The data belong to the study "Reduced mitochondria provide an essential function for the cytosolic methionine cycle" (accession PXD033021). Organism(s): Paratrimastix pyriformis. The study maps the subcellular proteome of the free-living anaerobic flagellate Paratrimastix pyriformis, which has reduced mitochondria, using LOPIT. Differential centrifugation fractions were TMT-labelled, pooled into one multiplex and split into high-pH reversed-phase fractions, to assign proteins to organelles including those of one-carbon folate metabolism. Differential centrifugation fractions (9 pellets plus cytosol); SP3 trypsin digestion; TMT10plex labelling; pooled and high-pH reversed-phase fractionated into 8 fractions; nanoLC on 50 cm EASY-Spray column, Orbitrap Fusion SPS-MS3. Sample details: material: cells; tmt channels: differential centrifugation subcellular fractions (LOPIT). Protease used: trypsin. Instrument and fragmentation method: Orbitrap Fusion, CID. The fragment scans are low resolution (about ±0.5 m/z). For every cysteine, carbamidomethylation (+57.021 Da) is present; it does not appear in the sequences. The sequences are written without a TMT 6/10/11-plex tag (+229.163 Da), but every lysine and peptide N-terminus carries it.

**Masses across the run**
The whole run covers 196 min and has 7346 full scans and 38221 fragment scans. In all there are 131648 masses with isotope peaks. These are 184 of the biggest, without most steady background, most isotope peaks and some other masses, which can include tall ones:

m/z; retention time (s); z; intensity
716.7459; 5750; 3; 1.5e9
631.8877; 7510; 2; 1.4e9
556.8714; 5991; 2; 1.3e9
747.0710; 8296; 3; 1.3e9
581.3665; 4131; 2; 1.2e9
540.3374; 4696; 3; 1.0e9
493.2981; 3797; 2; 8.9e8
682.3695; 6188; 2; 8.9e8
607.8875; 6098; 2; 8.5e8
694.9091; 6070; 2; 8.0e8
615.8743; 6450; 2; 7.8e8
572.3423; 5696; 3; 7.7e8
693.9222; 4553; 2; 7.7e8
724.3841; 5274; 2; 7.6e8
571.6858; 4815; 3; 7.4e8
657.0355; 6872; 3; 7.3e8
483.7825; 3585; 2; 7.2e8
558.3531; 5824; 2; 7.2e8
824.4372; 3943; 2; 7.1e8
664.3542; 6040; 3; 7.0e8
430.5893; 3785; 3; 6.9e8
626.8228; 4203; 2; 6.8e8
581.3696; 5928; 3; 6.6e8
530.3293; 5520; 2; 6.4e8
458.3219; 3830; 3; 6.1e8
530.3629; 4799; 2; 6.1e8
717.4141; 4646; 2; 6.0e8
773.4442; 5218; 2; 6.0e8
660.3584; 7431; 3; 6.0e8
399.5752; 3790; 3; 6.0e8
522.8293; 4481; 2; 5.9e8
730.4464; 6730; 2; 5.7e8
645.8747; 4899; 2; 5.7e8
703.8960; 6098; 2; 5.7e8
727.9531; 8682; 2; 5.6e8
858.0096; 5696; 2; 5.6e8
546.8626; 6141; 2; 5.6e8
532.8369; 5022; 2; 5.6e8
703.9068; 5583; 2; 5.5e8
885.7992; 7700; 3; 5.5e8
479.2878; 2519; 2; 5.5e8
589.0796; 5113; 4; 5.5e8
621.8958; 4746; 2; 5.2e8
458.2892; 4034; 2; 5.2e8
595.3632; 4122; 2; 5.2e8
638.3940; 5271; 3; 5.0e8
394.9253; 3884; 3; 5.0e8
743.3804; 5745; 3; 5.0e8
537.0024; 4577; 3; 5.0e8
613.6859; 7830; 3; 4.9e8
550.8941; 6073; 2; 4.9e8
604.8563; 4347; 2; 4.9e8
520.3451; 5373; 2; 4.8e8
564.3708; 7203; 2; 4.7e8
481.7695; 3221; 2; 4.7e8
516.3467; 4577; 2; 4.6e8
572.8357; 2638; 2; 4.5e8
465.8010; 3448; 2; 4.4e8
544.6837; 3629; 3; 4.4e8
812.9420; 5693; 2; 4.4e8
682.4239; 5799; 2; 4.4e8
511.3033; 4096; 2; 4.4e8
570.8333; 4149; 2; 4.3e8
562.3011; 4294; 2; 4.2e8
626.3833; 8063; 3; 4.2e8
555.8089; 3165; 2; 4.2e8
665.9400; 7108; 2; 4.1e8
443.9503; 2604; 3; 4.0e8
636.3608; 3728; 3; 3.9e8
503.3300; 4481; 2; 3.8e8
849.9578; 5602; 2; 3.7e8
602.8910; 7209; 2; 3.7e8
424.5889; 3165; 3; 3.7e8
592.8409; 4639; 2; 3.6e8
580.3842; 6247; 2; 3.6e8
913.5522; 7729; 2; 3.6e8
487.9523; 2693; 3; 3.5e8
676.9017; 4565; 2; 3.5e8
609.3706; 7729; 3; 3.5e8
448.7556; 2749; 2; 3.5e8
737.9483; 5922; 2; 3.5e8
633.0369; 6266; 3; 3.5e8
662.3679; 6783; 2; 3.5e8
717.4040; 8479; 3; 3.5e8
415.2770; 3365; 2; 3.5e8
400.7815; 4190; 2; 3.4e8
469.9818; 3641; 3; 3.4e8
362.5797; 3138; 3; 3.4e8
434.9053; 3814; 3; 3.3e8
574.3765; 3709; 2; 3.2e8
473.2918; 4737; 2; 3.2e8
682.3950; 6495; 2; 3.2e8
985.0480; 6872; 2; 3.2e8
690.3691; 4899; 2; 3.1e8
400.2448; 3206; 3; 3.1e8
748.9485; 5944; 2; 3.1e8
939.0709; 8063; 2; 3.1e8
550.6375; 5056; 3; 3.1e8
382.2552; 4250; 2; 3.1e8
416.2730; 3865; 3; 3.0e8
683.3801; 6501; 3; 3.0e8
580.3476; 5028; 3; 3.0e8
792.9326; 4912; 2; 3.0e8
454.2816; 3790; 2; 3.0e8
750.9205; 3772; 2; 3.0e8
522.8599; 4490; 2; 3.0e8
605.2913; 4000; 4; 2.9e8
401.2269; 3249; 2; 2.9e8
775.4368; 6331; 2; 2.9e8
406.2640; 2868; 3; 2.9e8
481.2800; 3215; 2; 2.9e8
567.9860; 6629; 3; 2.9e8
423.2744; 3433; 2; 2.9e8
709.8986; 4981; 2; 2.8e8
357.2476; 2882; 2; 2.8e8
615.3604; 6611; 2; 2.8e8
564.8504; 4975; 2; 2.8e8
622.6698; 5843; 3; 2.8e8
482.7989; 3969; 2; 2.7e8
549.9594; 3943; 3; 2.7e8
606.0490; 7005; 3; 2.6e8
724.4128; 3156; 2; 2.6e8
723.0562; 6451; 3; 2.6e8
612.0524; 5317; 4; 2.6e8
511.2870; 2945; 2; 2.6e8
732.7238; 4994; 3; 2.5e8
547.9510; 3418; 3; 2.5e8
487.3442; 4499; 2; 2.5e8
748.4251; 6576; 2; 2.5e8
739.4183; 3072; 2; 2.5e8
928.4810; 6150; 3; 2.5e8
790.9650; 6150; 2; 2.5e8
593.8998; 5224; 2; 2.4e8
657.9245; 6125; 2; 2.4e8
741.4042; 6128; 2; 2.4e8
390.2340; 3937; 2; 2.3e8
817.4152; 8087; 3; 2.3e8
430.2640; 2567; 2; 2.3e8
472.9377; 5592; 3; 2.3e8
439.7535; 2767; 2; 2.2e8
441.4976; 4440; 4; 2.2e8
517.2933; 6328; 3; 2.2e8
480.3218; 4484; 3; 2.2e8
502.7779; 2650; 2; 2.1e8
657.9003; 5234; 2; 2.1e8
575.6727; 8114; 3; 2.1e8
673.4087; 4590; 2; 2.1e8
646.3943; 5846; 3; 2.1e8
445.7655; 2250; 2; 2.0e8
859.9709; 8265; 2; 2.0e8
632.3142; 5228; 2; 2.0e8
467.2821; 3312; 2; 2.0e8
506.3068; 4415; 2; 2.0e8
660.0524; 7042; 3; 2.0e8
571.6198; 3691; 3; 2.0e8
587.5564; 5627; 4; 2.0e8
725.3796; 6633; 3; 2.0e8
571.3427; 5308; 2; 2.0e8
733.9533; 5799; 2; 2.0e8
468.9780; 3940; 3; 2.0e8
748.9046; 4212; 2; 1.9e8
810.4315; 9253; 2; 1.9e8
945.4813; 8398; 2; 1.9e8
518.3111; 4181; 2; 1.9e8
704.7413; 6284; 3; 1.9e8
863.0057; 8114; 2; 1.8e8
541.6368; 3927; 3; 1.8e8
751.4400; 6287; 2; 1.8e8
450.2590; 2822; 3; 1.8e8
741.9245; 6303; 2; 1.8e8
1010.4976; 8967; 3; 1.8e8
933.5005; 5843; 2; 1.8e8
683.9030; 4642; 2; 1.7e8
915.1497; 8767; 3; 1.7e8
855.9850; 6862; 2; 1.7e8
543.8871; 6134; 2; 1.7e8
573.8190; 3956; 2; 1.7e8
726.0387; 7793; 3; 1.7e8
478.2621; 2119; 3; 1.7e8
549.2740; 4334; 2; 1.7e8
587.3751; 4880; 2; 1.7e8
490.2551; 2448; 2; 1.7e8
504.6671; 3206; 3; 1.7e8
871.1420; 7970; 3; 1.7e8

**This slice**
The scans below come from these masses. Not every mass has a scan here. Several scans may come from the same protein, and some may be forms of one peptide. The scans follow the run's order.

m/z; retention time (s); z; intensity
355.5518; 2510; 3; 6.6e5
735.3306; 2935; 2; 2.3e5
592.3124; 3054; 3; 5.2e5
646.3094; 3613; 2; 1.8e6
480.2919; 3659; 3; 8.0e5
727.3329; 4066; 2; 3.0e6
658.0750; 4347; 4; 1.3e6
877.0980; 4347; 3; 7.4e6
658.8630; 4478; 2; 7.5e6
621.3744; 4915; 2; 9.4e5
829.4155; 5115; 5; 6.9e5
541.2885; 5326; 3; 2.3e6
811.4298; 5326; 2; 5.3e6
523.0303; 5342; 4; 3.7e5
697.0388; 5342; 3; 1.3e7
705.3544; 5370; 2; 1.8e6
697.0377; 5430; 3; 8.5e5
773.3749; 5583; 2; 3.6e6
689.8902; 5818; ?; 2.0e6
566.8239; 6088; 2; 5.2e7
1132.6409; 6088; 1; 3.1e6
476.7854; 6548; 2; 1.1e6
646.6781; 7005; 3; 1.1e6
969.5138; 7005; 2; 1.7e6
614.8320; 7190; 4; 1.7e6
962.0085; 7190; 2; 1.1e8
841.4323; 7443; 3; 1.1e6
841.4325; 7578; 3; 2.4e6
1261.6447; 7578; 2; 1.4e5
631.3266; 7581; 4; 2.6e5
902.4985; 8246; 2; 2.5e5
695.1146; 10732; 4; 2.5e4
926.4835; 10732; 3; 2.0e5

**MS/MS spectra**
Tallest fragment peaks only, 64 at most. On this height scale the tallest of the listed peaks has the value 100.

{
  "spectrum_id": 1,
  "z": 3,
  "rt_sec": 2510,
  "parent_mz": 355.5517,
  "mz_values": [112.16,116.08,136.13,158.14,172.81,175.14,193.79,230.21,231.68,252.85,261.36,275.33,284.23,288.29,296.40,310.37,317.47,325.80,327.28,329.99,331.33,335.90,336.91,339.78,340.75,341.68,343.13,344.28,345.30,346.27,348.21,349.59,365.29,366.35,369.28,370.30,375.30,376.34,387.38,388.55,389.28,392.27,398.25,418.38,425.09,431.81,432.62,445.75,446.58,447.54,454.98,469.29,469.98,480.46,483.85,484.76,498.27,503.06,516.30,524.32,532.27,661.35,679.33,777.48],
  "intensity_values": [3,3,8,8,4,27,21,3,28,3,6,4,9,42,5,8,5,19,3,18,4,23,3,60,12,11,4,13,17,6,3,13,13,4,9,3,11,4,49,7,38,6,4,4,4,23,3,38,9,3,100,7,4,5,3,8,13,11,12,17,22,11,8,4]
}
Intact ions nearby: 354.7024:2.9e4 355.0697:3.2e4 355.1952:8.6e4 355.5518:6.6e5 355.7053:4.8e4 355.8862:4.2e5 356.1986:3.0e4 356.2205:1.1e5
Candidates: unassigned

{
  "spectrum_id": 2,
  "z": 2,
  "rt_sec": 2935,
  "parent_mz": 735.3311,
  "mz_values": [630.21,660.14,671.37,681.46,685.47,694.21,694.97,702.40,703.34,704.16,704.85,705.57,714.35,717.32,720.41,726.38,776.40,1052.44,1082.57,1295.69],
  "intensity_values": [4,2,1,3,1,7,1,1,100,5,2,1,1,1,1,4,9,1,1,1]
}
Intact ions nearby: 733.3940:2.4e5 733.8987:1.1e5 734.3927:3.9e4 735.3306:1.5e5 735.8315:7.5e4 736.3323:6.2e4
Candidates: {"GTWSDM(+15.99)ENER": "90%"}
Source protein: Myb-like domain-containing protein (PAPYR_9068, A0ABQ8U989)
Peaks accounted for:
776.40	b5
694.21	y5
726.38	prec-H2O 2+
1052.44	b7

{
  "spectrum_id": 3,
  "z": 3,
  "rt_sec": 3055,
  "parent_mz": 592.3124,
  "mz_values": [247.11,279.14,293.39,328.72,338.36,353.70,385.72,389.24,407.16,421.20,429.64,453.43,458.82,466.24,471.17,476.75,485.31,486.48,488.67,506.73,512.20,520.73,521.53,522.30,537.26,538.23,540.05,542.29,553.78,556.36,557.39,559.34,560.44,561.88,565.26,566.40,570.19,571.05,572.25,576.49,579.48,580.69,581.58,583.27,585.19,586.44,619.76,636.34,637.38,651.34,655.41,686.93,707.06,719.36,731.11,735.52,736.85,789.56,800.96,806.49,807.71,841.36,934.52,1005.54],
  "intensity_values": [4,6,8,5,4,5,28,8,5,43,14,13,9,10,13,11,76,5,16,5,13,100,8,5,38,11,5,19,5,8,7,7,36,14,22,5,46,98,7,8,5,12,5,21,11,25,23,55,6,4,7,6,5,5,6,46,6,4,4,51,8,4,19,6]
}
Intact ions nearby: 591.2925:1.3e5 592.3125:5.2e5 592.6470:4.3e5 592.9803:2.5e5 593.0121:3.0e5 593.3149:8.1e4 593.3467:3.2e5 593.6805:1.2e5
Candidates: {"M(+15.99)AHANAQAVVAQYR": "99%"}
Source protein: GPI ethanolamine phosphate transferase 1 (PAPYR_3741, A0ABQ8UNJ2)
Peaks accounted for:
520.73	b8 2+
485.31	b7 2+
636.34	y5
806.49	y7
570.19	b9 2+
735.52	y6
421.20	b6 2+
537.26	y4
560.44	y10 2+
385.72	b5 2+
586.44	prec-H2O 3+
619.76	b10 2+
934.52	y8
538.23	y4 M+1
585.19	b3
466.24	y3
1005.54	y9
637.38	y5 M+1
719.36	b12 2+
328.72	b4 2+
841.36	b6
800.96	b13 2+

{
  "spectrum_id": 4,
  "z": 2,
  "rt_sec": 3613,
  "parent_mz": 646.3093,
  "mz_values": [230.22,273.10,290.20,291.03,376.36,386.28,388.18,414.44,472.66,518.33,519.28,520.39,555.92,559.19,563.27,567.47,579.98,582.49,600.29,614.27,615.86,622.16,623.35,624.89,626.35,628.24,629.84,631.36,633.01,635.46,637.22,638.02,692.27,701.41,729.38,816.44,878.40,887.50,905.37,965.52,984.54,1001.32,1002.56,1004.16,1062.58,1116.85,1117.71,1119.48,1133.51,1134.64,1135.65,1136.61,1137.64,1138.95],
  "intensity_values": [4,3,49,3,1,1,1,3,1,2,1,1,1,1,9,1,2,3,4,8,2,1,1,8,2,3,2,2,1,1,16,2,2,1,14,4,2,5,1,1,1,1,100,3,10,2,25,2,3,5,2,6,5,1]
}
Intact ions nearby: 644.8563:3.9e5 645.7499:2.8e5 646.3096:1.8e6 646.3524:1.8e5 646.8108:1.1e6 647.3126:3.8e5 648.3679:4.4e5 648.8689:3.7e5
Candidates: {"PSWESADDR": "99%"}
Source protein: Myb-like domain-containing protein (PAPYR_9068, A0ABQ8U989)
Peaks accounted for:
1002.56	b7
290.20	y2
1117.71	b8
637.22	prec-H2O 2+
729.38	b4
563.27	y5
887.50	b6
816.44	b5
600.29	b3
582.49	b3-H2O
414.44	b2
878.40	y7

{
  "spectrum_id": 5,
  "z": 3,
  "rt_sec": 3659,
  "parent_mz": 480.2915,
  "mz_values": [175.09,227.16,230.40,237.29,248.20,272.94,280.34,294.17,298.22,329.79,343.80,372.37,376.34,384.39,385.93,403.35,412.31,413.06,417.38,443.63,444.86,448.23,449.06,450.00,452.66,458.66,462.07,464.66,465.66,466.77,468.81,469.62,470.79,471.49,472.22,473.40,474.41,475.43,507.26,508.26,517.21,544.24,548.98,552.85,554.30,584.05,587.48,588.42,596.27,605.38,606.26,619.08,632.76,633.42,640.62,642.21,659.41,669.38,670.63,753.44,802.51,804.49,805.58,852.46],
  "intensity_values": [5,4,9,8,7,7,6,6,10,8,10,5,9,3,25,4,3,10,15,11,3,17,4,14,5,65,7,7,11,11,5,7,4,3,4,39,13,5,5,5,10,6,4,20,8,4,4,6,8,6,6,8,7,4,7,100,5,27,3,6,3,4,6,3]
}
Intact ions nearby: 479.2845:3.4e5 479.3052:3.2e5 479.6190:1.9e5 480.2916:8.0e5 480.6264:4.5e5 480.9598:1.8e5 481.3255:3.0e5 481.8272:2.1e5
Candidates: {"KVFVTACR": "95%"}
Source protein: Cleavage stimulation factor subunit 3 (PAPYR_179, A0ABQ8UV28)
Peaks accounted for:
669.38	b2-NH3
552.85	b6 2+
417.38	b3 2+
343.80	b2 2+
517.21	b5 2+
606.26	y5
753.44	y6
805.58	a3
175.09	y1
507.26	y4
587.48	b1
852.46	y7

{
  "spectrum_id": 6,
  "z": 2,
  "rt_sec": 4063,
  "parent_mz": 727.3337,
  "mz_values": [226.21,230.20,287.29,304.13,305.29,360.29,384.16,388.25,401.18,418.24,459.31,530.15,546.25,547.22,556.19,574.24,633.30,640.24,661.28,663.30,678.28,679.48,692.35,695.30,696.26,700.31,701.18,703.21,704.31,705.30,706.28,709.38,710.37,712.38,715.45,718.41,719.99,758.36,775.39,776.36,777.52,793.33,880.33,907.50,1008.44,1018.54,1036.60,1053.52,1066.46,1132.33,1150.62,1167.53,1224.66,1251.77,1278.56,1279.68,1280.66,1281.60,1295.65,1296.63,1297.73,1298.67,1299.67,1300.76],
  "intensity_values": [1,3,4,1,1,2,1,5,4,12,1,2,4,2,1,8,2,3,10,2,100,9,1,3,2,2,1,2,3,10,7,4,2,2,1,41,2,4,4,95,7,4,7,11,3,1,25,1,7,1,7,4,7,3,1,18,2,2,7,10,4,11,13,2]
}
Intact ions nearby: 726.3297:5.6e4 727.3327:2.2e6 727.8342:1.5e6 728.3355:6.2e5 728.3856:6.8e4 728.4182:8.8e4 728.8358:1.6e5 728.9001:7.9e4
Relative to scan 2, this peptide measures about 15.99 Da lighter. The peaks in common include that scan's b5. Shifted by that mass: scan 2's b7 to 1036.60, y5 to 678.28.
Candidates: {"GTWSDMENER": "99%"}
Source protein: Myb-like domain-containing protein (PAPYR_9068, A0ABQ8U989)
Peaks accounted for:
678.28	y5
776.36	b5
718.41	prec-H2O 2+
1036.60	b7
1279.68	b9
418.24	y3
907.50	b6
661.28	b4 or y5-NH3
574.24	b3
1066.46	y8
880.33	y7
777.52	b5 M+1
1150.62	b8
388.25	b2
1167.53	y9
775.39	y6-H2O
401.18	y3-NH3
287.29	b1
758.36	b5-H2O
546.25	a3
793.33	y6
1008.44	a7
1280.66	b9 M+1
360.29	a2

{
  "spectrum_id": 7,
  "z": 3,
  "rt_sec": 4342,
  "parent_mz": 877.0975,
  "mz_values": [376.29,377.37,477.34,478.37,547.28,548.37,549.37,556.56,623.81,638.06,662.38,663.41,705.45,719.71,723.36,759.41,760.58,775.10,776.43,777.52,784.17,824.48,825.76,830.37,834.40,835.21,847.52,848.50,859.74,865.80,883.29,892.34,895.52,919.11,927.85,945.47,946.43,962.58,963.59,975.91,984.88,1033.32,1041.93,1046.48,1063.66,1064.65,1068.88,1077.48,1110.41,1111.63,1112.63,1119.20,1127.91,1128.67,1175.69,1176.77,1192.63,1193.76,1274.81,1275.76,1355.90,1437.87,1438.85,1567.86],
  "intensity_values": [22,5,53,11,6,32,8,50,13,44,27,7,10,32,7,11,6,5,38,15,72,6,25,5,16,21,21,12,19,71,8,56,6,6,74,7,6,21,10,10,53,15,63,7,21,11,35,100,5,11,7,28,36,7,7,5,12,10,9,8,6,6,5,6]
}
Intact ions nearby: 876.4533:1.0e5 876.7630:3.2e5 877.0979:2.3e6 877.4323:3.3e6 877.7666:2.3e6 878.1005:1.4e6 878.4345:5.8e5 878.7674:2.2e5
Candidates: {"EHNLTATDYYETDANNATK": "99%"}
Source protein: Myb-like domain-containing protein (PAPYR_9068, A0ABQ8U989)
Peaks accounted for:
1077.48	b17 2+
927.85	b14 2+
784.17	b11 2+
1041.93	b16 2+
892.34	b13 2+
984.88	b15 2+
477.34	y2
556.56	b8 2+
638.06	b9 2+
776.43	y5
1127.91	b18 2+
548.37	y3
719.71	b10 2+
662.38	y4
376.29	y1
1063.66	y8
962.58	y7
847.52	y6
834.40	b12 2+
777.52	y5 M+1
1192.63	y9
848.50	y6 M+1
759.41	y5-NH3
1064.65	y8 M+1
1111.63	b8
478.37	y2 M+1
975.91	b15-NH3 2+ or b15-H2O 2+
705.45	b4-H2O
1193.76	y9 M+1
963.59	y7 M+1
549.37	y3 M+1
1046.48	y8-NH3
663.41	y4 M+1
723.36	b4
1112.63	b8 M+1
895.52	b6
824.48	b5
1437.87	b10
760.58	y5-NH3 M+1
1438.85	b10 M+1
830.37	y6-NH3
775.10	b11-H2O 2+
377.37	y1 M+1

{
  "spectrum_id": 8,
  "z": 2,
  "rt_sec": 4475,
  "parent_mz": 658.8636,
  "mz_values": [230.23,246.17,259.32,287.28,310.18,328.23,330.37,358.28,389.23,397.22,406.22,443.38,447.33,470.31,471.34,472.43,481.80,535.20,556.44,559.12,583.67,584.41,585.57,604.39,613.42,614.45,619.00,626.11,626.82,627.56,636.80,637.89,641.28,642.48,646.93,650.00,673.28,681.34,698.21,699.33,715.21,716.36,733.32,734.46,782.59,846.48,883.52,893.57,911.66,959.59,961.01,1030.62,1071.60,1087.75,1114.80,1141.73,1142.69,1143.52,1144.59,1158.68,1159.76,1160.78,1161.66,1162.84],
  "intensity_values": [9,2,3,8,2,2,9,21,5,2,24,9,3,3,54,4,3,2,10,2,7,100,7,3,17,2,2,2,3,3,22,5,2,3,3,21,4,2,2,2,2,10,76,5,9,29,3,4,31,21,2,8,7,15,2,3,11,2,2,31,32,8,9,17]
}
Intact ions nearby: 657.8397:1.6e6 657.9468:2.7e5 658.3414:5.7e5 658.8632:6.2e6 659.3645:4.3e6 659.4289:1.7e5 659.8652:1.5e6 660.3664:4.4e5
Candidates: {"GALLPTECAR": "99%"}
Source protein: GPI ethanolamine phosphate transferase 1 (PAPYR_3741, A0ABQ8UNJ2)
Peaks accounted for:
584.41	b4
733.32	y6
471.34	b3
911.66	b7
846.48	y7
406.22	y3
959.59	y8
358.28	b2
650.00	prec-H2O 2+
1142.69	b9
556.44	a4
716.36	y6-NH3
330.37	a2
443.38	a3
782.59	b6
287.28	b1
1030.62	y9
1071.60	b8
585.57	b4 M+1
389.23	y3-NH3
734.46	y6 M+1
472.43	b3 M+1
893.57	b7-H2O
259.32	a1
535.20	y4
246.17	y2
1143.52	b9 M+1

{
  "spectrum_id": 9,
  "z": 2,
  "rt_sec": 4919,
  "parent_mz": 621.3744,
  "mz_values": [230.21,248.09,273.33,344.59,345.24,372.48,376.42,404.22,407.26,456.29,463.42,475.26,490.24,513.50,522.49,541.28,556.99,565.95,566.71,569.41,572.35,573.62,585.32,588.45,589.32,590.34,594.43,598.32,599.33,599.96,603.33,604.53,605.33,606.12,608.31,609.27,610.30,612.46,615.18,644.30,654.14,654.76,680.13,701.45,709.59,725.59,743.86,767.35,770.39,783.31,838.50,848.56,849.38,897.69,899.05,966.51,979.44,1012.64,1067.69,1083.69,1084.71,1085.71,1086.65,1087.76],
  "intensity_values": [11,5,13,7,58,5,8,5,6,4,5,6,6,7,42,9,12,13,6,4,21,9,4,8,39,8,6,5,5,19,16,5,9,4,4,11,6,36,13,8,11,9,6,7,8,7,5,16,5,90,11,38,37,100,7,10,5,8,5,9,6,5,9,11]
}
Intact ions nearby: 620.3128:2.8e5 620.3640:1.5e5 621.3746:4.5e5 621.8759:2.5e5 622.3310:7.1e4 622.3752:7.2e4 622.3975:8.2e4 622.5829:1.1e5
Candidates: {"DPVLLAQTR": "99%"}
Source protein: UvrD-like helicase ATP-binding domain-containing protein (PAPYR_3651, A0ABQ8UM44)
Peaks accounted for:
897.69	y8
345.24	b1
612.46	prec-H2O 2+
767.35	b5
838.50	b6
654.14	b4
966.51	b7
541.28	b3
588.45	y5
701.45	y6
475.26	y4
404.22	y3
1067.69	b8

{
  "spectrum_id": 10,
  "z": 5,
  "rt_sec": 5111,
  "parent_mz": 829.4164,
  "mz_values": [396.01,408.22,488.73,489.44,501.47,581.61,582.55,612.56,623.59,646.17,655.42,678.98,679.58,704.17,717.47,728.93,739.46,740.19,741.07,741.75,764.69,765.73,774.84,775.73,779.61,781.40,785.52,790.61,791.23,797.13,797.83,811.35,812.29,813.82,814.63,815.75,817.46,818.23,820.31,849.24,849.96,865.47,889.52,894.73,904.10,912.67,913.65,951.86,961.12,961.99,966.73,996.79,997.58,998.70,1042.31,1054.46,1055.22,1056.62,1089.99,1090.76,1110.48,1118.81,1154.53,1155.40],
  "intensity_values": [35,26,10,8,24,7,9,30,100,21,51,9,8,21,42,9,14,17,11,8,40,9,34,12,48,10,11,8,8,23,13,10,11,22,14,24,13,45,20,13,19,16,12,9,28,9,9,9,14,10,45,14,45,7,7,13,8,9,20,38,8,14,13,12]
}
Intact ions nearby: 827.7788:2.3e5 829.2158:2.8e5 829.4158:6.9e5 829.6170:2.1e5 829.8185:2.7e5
Candidates: {"LKDADEDPNAVAHEADADEEAADEADADGKK as its M+1 isotope": "98%"}
Source protein: Myb-like domain-containing protein (PAPYR_9068, A0ABQ8U989)
Peaks accounted for:
623.59	b7 2+
779.61	b18 3+
966.73	y24 3+
717.47	b16 3+
764.69	b10 2+
396.01	y3 2+
774.84	y11 2+
904.10	y13 2+
501.47	b5 2+
1089.99	y17 2+
739.46	y10 2+
1154.53	y18 2+
1054.46	y16 2+
728.93	b9 2+
790.61	y3

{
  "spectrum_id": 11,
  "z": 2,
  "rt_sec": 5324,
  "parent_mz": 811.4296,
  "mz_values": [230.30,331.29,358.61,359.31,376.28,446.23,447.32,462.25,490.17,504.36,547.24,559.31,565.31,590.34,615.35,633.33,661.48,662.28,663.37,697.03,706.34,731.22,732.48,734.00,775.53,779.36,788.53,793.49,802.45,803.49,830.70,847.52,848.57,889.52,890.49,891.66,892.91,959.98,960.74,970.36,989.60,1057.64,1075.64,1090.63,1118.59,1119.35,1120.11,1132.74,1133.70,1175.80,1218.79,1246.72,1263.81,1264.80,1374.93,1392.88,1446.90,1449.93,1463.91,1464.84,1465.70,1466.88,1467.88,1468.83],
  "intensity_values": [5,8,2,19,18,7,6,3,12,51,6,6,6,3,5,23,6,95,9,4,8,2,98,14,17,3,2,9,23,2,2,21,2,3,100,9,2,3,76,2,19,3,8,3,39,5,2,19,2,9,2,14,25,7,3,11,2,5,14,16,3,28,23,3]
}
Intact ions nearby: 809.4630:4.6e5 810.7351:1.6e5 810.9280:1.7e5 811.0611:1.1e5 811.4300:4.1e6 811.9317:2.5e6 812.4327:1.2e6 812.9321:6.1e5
Candidates: {"EMGDIDVEGAK": "99%"}
Source protein: Myb-like domain-containing protein (PAPYR_9068, A0ABQ8U989)
Peaks accounted for:
890.49	b6
732.48	y5
662.28	b4
960.74	y7
504.36	y3
1118.59	b8
1263.81	y10
802.45	prec-H2O 2+
633.33	y4
847.52	y6
989.60	b7
1132.74	y9
359.31	b1
376.28	y1
775.53	b5
1246.72	b10
490.17	b2
891.66	b6 M+1
663.37	b4 M+1
1175.80	b9
1075.64	y8
331.29	a1
1264.80	y10 M+1
547.24	b3
615.35	y4-H2O
1090.63	a8
462.25	a2
1057.64	y8-H2O
1133.70	y9 M+1
848.57	y6 M+1

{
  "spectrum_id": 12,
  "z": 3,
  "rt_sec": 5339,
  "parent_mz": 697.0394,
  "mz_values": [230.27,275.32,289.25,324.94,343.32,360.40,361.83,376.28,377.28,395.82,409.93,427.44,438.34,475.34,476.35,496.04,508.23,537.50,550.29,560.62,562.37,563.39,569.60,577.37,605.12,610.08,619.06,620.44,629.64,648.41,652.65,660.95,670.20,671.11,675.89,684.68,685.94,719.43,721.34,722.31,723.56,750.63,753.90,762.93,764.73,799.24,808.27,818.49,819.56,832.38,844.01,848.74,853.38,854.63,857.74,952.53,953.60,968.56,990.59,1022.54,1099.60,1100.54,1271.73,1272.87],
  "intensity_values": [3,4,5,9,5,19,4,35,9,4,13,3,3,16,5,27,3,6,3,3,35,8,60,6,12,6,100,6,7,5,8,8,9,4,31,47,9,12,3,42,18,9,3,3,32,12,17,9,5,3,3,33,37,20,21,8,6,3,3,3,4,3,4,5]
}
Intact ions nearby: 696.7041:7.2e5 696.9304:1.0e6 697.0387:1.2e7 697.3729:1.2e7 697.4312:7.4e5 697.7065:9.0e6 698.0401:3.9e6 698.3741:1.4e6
Candidates: {"LPHAAVGDM(+15.99)VMCSVK": "99%"}
Source protein: 60S ribosomal protein L23 (PAPYR_3987, A0ABQ8UN69)
Peaks accounted for:
619.06	b10 2+
569.60	b9 2+
684.68	b11 2+
722.31	y4
853.38	y5
562.37	y3
376.28	y1
764.73	b12 2+
496.04	b8 2+
857.74	b14 2+
360.40	b5 2+
808.27	b13 2+
475.34	y2
409.93	b6 2+
719.43	b5
324.94	b4 2+
685.94	y10 2+
818.49	b6
377.28	y1 M+1
952.53	y6
563.39	y3 M+1
577.37	b3
953.60	y6 M+1
620.44	a4
819.56	b6 M+1
476.35	y2 M+1
648.41	b4
289.25	b3 2+
343.32	b1
1271.73	y9
361.83	y4 2+
1099.60	y7
721.34	y11 2+
990.59	b8
438.34	b7 2+
550.29	y7 2+
1100.54	y7 M+1

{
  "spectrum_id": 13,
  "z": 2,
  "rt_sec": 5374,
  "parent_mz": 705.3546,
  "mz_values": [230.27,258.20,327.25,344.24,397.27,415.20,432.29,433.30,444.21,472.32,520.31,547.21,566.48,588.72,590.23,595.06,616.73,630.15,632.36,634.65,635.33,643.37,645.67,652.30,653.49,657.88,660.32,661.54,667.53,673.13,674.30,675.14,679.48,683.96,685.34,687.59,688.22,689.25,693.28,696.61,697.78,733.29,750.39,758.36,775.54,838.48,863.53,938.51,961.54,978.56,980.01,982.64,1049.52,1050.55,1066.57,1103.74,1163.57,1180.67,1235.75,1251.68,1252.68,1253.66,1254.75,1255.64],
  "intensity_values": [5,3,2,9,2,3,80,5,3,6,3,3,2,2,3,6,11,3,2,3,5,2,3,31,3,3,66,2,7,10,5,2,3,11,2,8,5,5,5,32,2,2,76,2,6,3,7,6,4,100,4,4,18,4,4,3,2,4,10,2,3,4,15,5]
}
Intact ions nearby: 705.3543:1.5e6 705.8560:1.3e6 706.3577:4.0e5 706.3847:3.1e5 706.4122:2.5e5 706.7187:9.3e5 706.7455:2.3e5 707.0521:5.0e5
Candidates: {"NQYDLDAWR": "99%"}
Source protein: Cleavage stimulation factor subunit 3 (PAPYR_179, A0ABQ8UV28)
Peaks accounted for:
978.56	b6
432.29	y3
750.39	b4
660.32	y5
696.61	prec-H2O 2+
1049.52	b7
1235.75	b8
344.24	b1
863.53	b5
472.32	b2
938.51	y7
775.54	y6
635.33	b3
433.30	y3 M+1
1050.55	b7 M+1
961.54	b6-NH3
1066.57	y8
415.20	y3-NH3
643.37	y5-NH3
758.36	y6-NH3
733.29	b4-NH3

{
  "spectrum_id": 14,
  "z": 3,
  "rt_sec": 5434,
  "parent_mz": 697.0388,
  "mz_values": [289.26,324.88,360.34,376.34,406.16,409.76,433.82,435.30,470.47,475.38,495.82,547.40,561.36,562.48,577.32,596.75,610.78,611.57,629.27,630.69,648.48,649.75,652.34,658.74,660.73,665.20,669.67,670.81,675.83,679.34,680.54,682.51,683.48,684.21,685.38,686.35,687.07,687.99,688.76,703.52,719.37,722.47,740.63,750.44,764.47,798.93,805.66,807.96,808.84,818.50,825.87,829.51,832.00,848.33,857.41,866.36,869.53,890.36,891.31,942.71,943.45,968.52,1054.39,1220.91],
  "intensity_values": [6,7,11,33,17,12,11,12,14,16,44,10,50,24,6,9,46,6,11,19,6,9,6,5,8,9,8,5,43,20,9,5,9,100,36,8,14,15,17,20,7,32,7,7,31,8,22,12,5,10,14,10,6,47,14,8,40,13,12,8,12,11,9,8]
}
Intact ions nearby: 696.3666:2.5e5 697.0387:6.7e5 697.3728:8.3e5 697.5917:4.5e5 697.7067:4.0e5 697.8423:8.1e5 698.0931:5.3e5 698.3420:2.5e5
The same precursor as scan 12, but 2 min later. A modification may sit on another residue here, which would move the fragments between the two sites. The peaks in common include scan 12's b8 2+, b11 2+, b12 2+, b13 2+, b14 2+, y1, y2 and y4.
Candidates: {"LPHAAVGDMVM(+15.99)CSVK": "99%"}
Source protein: 60S ribosomal protein L23 (PAPYR_3987, A0ABQ8UN69)
Peaks accounted for:
684.21	b11 2+
561.36	b9 2+
610.78	b10 2+
495.82	b8 2+
869.53	y5
376.34	y1
722.47	y4
764.47	b12 2+
475.38	y2
825.87	y13 2+
857.41	b14 2+
807.96	b13 2+
435.30	y5 2+
409.76	b6 2+
968.52	y6
360.34	b5 2+
818.50	b6
798.93	b13-H2O 2+
719.37	b5
324.88	b4 2+
289.26	b3 2+
577.32	b3
648.48	b4

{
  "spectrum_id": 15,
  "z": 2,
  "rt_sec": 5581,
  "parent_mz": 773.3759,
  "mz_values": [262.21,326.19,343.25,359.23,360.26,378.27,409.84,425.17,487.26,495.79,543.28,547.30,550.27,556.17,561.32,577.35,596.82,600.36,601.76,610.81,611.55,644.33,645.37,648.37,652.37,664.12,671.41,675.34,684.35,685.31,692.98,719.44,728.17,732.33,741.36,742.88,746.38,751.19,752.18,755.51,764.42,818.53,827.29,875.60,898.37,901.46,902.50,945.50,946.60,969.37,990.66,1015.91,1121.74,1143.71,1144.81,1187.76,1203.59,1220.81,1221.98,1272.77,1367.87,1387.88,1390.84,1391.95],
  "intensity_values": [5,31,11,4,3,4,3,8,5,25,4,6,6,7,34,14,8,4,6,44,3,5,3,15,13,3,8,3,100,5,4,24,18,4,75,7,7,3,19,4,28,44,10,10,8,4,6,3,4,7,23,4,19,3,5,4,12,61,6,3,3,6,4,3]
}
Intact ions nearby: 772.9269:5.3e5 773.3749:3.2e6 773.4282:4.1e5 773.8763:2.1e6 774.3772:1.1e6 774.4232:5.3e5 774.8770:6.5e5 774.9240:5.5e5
Compared with scan 14, the neutral mass is about 543.36 Da lighter. Recurring here: scan 14's b3, b4, b5, b6, b8 2+, b9 2+, b10 2+ and b11 2+. Shifted by that mass: that scan's y5 to 326.19 (y2 here), y6 to 425.17 (y3 here).
Candidates: {"LPHAAVGDMVM(+15.99)C": "99%"}
Source protein: 60S ribosomal protein L23 (PAPYR_3987, A0ABQ8UN69)
Peaks accounted for:
684.35	b11 2+
1220.81	b10
610.81	b10 2+
818.53	b6
561.32	b9 2+
326.19	y2
764.42	prec-H2O 2+
495.79	b8 2+
719.44	b5
990.66	b8
1121.74	b9
728.17	y6
648.37	b4
577.35	b3
1203.59	y11
343.25	b1
875.60	b7
827.29	y7
671.41	y5
425.17	y3
898.37	y8
556.17	y4
969.37	y9
1221.98	b10 M+1
1367.87	b11

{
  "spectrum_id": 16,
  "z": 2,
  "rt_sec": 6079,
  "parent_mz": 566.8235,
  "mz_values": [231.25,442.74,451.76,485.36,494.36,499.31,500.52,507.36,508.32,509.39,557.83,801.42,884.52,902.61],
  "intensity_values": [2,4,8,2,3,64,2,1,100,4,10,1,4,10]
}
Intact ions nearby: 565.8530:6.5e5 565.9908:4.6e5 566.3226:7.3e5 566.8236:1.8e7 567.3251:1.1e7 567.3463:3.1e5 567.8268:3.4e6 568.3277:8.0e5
Candidates: {"IASNADTIV": "90%"}
Source protein: 60S ribosomal protein L23 (PAPYR_3987, A0ABQ8UN69)
Peaks accounted for:
902.61	b7
557.83	prec-H2O 2+
884.52	b7-H2O
231.25	y2
801.42	b6

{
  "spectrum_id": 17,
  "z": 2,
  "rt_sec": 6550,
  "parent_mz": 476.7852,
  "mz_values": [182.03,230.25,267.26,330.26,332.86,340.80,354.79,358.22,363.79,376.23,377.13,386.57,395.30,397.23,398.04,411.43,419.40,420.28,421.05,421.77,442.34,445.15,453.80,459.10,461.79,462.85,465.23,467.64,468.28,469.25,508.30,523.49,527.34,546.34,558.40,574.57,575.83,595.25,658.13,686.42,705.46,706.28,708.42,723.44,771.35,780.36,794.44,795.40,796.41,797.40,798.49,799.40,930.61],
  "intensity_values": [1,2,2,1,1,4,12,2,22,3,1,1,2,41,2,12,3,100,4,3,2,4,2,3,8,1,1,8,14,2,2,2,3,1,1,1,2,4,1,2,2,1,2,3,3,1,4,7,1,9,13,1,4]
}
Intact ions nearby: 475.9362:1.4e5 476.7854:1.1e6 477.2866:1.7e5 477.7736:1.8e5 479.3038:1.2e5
Candidates: unassigned

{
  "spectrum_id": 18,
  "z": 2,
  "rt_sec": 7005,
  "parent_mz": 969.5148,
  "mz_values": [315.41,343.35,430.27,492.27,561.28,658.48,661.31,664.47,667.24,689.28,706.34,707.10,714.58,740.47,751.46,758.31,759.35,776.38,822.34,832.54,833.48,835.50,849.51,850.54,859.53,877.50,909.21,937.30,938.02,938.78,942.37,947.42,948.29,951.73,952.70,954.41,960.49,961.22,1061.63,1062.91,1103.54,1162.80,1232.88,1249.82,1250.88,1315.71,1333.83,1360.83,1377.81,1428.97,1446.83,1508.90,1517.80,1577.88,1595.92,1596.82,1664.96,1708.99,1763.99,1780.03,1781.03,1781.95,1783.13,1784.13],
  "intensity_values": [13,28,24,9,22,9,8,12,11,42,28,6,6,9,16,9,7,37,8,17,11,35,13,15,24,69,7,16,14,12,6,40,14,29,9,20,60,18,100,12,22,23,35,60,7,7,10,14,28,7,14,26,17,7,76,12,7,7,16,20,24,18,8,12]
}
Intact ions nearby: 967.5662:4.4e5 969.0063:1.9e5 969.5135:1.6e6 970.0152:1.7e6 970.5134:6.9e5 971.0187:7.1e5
Candidates: {"ISMQSTPEETIAFVR": "99%"}
Source protein: ADP-ribosylation factor GTPase-activating protein AGD12 (PAPYR_6148, A0ABQ8UG11)
Peaks accounted for:
1061.63	y9
1595.92	y14
877.50	b6
960.49	prec-H2O 2+
1249.82	y11
689.28	b4
776.38	b5
1232.88	b9
835.50	y7
706.34	y6
1377.81	y12
343.35	b1
1508.90	y13
859.53	b6-H2O
430.27	b2
1162.80	y10
561.28	b3
1103.54	b8
1517.80	b12
1763.99	b14
1446.83	b11
315.41	a1
849.51	a6
1596.82	y14 M+1
1333.83	b10
492.27	y4
758.31	b5-H2O
661.31	a4
1664.96	b13
1577.88	y14-H2O
1428.97	b11-H2O
1315.71	b10-H2O
1250.88	y11 M+1

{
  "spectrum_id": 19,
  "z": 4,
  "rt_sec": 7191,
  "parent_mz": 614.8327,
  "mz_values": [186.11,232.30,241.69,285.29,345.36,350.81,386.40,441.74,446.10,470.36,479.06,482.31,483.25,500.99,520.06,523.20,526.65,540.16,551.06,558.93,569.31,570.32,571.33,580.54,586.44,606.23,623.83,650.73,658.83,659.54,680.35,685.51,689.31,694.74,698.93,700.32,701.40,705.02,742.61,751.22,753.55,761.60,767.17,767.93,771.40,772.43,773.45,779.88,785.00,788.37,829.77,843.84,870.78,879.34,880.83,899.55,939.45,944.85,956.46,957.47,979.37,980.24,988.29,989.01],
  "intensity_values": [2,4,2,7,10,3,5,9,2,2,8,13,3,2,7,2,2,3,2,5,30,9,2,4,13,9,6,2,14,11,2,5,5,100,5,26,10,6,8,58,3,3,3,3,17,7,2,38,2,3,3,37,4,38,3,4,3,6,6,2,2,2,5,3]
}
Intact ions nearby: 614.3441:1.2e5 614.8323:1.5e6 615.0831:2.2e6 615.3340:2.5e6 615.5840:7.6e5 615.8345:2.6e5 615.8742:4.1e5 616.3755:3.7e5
Candidates: {"LFRPFPEEAALGQAMSHIGR": "99%"}
Source protein: GPI ethanolamine phosphate transferase 1 (PAPYR_3741, A0ABQ8UNJ2)
Peaks accounted for:
694.74	b10 2+
751.22	b11 2+
879.34	b14 2+
779.88	b12 2+
843.84	b13 2+
569.31	y5
700.32	y6
771.40	y7
658.83	b9 2+
482.31	y4
701.40	y6 M+1
345.36	y3
606.23	y12 2+
570.32	y5 M+1
742.61	b18 3+ or b11-NH3 2+
479.06	y9 2+
772.43	y7 M+1
956.46	y9
558.93	b7 2+
899.55	y8
483.25	y4 M+1
939.45	y9-NH3
241.69	y4 2+
957.47	y9 M+1

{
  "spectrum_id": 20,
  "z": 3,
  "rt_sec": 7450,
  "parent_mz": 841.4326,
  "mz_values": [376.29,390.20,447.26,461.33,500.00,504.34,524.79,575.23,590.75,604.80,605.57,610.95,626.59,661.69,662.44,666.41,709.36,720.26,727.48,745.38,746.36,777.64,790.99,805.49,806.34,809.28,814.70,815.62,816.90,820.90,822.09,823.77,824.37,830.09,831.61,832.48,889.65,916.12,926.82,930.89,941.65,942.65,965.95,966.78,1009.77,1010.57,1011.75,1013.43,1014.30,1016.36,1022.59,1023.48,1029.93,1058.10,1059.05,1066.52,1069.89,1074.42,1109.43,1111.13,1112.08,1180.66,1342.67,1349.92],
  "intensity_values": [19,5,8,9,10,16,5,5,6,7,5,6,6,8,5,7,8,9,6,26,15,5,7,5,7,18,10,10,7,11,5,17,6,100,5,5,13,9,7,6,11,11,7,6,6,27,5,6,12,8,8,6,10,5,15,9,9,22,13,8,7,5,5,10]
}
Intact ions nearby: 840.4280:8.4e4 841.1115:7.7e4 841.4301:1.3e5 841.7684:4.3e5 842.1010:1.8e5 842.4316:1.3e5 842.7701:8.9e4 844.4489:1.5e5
Candidates: {"ITMGLPVGACINCADN(+0.98)TGAK": "90%", "ITMGLPVGACIN(+0.98)CADNTGAK": "5%"}
Source protein: 60S ribosomal protein L23 (PAPYR_3987, A0ABQ8UN69)
Peaks accounted for (top candidate):
745.38	b5
1074.42	b19 2+
376.29	y1
809.28	b13 2+
504.34	y3
746.36	b5 M+1
889.65	y15 2+
941.65	b7
500.00	b8 2+
1066.52	y8
447.26	y2
590.75	y9 2+
1180.66	y9
1342.67	b11
575.23	b3

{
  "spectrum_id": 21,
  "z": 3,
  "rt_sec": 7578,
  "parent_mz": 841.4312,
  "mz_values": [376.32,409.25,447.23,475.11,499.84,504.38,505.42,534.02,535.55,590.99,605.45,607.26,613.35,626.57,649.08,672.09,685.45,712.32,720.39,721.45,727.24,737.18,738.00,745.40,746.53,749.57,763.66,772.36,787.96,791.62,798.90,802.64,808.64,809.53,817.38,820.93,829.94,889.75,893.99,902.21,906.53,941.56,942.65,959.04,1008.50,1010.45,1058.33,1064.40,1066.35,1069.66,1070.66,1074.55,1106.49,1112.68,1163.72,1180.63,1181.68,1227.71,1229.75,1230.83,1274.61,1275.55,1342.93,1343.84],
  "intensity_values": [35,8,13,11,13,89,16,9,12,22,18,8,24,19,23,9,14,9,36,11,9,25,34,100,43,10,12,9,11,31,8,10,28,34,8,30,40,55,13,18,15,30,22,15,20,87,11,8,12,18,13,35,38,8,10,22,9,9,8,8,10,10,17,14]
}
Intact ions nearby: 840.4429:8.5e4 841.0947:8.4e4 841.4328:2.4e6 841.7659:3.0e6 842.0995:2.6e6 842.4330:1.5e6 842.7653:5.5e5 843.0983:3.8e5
Same precursor as scan 20, but 2 min later. The peaks in common include scan 20's b7, b11, y1, y2, y3, y9, y9 2+ and y15 2+.
Candidates: {"ITMGLPVGACINCADN(+0.98)TGAK": "98%"}
Source protein: 60S ribosomal protein L23 (PAPYR_3987, A0ABQ8UN69)
Peaks accounted for:
745.40	b5
504.38	y3
1010.45	b17 2+
889.75	y15 2+
746.53	b5 M+1
720.39	y5
376.32	y1
791.62	y13 2+
941.56	b7
590.99	y9 2+
1180.63	y9
942.65	b7 M+1
605.45	y4
1069.66	b9
902.21	b15 2+
1342.93	b11
505.42	y3 M+1
906.53	y7
1343.84	b11 M+1
1070.66	b9 M+1
447.23	y2
721.45	y5 M+1
1181.68	y9 M+1
534.02	y8 2+
672.09	b11 2+
727.24	y11 2+
1229.75	b10
409.25	y6-H2O 2+
817.38	y6-H2O

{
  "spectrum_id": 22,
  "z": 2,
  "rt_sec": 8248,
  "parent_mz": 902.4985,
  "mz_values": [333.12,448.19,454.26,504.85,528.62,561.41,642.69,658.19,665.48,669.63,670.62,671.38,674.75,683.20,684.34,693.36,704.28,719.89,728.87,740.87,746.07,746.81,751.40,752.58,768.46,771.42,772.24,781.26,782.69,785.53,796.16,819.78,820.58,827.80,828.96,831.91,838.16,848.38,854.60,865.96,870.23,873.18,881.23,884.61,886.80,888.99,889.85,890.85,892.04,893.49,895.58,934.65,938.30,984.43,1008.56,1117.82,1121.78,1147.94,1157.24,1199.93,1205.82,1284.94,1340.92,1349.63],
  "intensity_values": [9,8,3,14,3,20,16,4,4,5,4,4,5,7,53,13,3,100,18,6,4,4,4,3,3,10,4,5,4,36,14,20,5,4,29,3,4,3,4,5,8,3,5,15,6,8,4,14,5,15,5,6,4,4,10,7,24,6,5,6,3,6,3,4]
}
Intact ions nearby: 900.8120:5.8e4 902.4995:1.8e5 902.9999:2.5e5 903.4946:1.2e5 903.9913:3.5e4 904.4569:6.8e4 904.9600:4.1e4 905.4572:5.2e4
Candidates: {"GQLHMVLIYTALSE": "98%"}
Source protein: ADP-ribosylation factor GTPase-activating protein AGD12 (PAPYR_6148, A0ABQ8UG11)
Peaks accounted for:
719.89	b11-H2O 2+
684.34	b10-H2O 2+
785.53	b12 2+
828.96	b13 2+
1121.78	b8
561.41	b8 2+
728.87	b11 2+
893.49	prec-H2O 2+
504.85	b7 2+
796.16	y7 or b5
693.36	b10 2+
1008.56	y9 or b7
683.20	y6
895.58	b6
768.46	a5

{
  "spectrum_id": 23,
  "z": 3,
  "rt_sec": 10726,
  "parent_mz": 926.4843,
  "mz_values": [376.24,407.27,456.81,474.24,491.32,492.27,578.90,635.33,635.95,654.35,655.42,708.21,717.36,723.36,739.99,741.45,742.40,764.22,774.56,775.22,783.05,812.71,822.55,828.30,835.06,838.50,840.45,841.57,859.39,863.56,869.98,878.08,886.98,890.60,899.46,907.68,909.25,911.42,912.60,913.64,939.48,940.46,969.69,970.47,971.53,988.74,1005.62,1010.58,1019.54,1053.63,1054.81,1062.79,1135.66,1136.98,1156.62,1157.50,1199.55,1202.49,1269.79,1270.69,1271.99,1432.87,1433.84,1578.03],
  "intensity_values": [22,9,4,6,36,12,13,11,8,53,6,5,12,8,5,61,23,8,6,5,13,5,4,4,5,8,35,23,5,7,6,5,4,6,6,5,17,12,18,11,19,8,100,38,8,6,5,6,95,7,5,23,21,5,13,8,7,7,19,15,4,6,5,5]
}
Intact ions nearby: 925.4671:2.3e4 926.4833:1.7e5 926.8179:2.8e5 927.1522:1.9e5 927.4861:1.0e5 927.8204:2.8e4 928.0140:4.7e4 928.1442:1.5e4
Candidates: {"PFPELVDELYDQYVVSYDK": "99%"}
Source protein: Myb-like domain-containing protein (PAPYR_9068, A0ABQ8U989)
Peaks accounted for:
969.69	b14 2+
741.45	y4
654.35	y3
491.32	y2
840.45	y5
1062.79	b16 2+
742.40	y4 M+1
841.57	y5 M+1
376.24	y1
939.48	y6
1269.79	b9
912.60	b6
1270.69	b9 M+1
578.90	b8 2+
1156.62	b8
911.42	b13-H2O 2+ or b13-NH3 2+
717.36	b10 2+
492.27	y2 M+1
635.33	b9 2+
913.64	b6 M+1
407.27	b5 2+
940.46	y6 M+1
838.50	b12 2+
1157.50	b8 M+1
723.36	y4-H2O
1053.63	b16-H2O 2+
655.42	y3 M+1
774.56	b11 2+
1432.87	b10
1433.84	b10 M+1
822.55	y5-H2O

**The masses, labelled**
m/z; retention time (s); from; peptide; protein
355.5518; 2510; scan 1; no label; -
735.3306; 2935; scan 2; GTWSDM(+15.99)ENER; Myb-like domain-containing protein (A0ABQ8U989)
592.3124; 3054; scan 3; M(+15.99)AHANAQAVVAQYR; GPI ethanolamine phosphate transferase 1 (A0ABQ8UNJ2)
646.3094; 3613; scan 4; PSWESADDR; Myb-like domain-containing protein (A0ABQ8U989)
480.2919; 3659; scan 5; KVFVTACR; Cleavage stimulation factor subunit 3 (A0ABQ8UV28)
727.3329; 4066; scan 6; GTWSDMENER; Myb-like domain-containing protein (A0ABQ8U989)
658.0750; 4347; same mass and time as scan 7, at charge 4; EHNLTATDYYETDANNATK; Myb-like domain-containing protein (A0ABQ8U989)
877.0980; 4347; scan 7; EHNLTATDYYETDANNATK; Myb-like domain-containing protein (A0ABQ8U989)
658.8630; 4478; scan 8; GALLPTECAR; GPI ethanolamine phosphate transferase 1 (A0ABQ8UNJ2)
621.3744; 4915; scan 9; DPVLLAQTR; UvrD-like helicase ATP-binding domain-containing protein (A0ABQ8UM44)
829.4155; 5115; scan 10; LKDADEDPNAVAHEADADEEAADEADADGKK as its M+1 isotope; Myb-like domain-containing protein (A0ABQ8U989)
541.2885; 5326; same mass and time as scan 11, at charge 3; EMGDIDVEGAK; Myb-like domain-containing protein (A0ABQ8U989)
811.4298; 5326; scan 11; EMGDIDVEGAK; Myb-like domain-containing protein (A0ABQ8U989)
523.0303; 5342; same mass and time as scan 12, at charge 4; LPHAAVGDM(+15.99)VMCSVK; 60S ribosomal protein L23 (A0ABQ8UN69)
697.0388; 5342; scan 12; LPHAAVGDM(+15.99)VMCSVK; 60S ribosomal protein L23 (A0ABQ8UN69)
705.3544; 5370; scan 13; NQYDLDAWR; Cleavage stimulation factor subunit 3 (A0ABQ8UV28)
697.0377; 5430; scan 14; LPHAAVGDMVM(+15.99)CSVK; 60S ribosomal protein L23 (A0ABQ8UN69)
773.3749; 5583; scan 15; LPHAAVGDMVM(+15.99)C; 60S ribosomal protein L23 (A0ABQ8UN69)
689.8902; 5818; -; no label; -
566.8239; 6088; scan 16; IASNADTIV; 60S ribosomal protein L23 (A0ABQ8UN69)
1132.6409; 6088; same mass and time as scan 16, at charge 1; IASNADTIV; 60S ribosomal protein L23 (A0ABQ8UN69)
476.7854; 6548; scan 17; no label; -
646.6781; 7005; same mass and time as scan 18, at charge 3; ISMQSTPEETIAFVR; ADP-ribosylation factor GTPase-activating protein AGD12 (A0ABQ8UG11)
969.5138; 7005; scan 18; ISMQSTPEETIAFVR; ADP-ribosylation factor GTPase-activating protein AGD12 (A0ABQ8UG11)
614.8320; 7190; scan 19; LFRPFPEEAALGQAMSHIGR; GPI ethanolamine phosphate transferase 1 (A0ABQ8UNJ2)
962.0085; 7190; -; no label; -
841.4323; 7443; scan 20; ITMGLPVGACINCADN(+0.98)TGAK (site uncertain); 60S ribosomal protein L23 (A0ABQ8UN69)
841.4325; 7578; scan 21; ITMGLPVGACINCADN(+0.98)TGAK; 60S ribosomal protein L23 (A0ABQ8UN69)
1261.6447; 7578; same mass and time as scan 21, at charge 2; ITMGLPVGACINCADN(+0.98)TGAK; 60S ribosomal protein L23 (A0ABQ8UN69)
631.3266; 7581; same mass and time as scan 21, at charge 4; ITMGLPVGACINCADN(+0.98)TGAK; 60S ribosomal protein L23 (A0ABQ8UN69)
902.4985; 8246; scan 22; GQLHMVLIYTALSE; ADP-ribosylation factor GTPase-activating protein AGD12 (A0ABQ8UG11)
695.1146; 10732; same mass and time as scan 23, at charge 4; PFPELVDELYDQYVVSYDK; Myb-like domain-containing protein (A0ABQ8U989)
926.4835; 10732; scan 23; PFPELVDELYDQYVVSYDK; Myb-like domain-containing protein (A0ABQ8U989)

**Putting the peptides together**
- Scans 2, 4, 6, 7, 10, 11 and 23: 6 peptides of Myb-like domain-containing protein (PAPYR_9068, A0ABQ8U989). These scans cover residues 57-75, 160-169, 218-226, 277-306 and 359-389 of its 704 residues.
- Scans 3, 8 and 19: 3 peptides of GPI ethanolamine phosphate transferase 1 (PAPYR_3741, A0ABQ8UNJ2). These scans cover residues 384-397, 412-431 and 869-878 of its 946 residues.
- Scans 5 and 13: 2 peptides of Cleavage stimulation factor subunit 3 (PAPYR_179, A0ABQ8UV28). These scans cover residues 22-30 and 542-549 of its 981 residues.
- Scans 12, 14, 15, 16, 20 and 21: 4 peptides of 60S ribosomal protein L23 (PAPYR_3987, A0ABQ8UN69). These scans cover residues 398-417, 434-448 and 514-522 of its 522 residues.
- Scans 18 and 22: 2 peptides of ADP-ribosylation factor GTPase-activating protein AGD12 (PAPYR_6148, A0ABQ8UG11). These scans cover residues 104-118 and 269-282 of its 282 residues.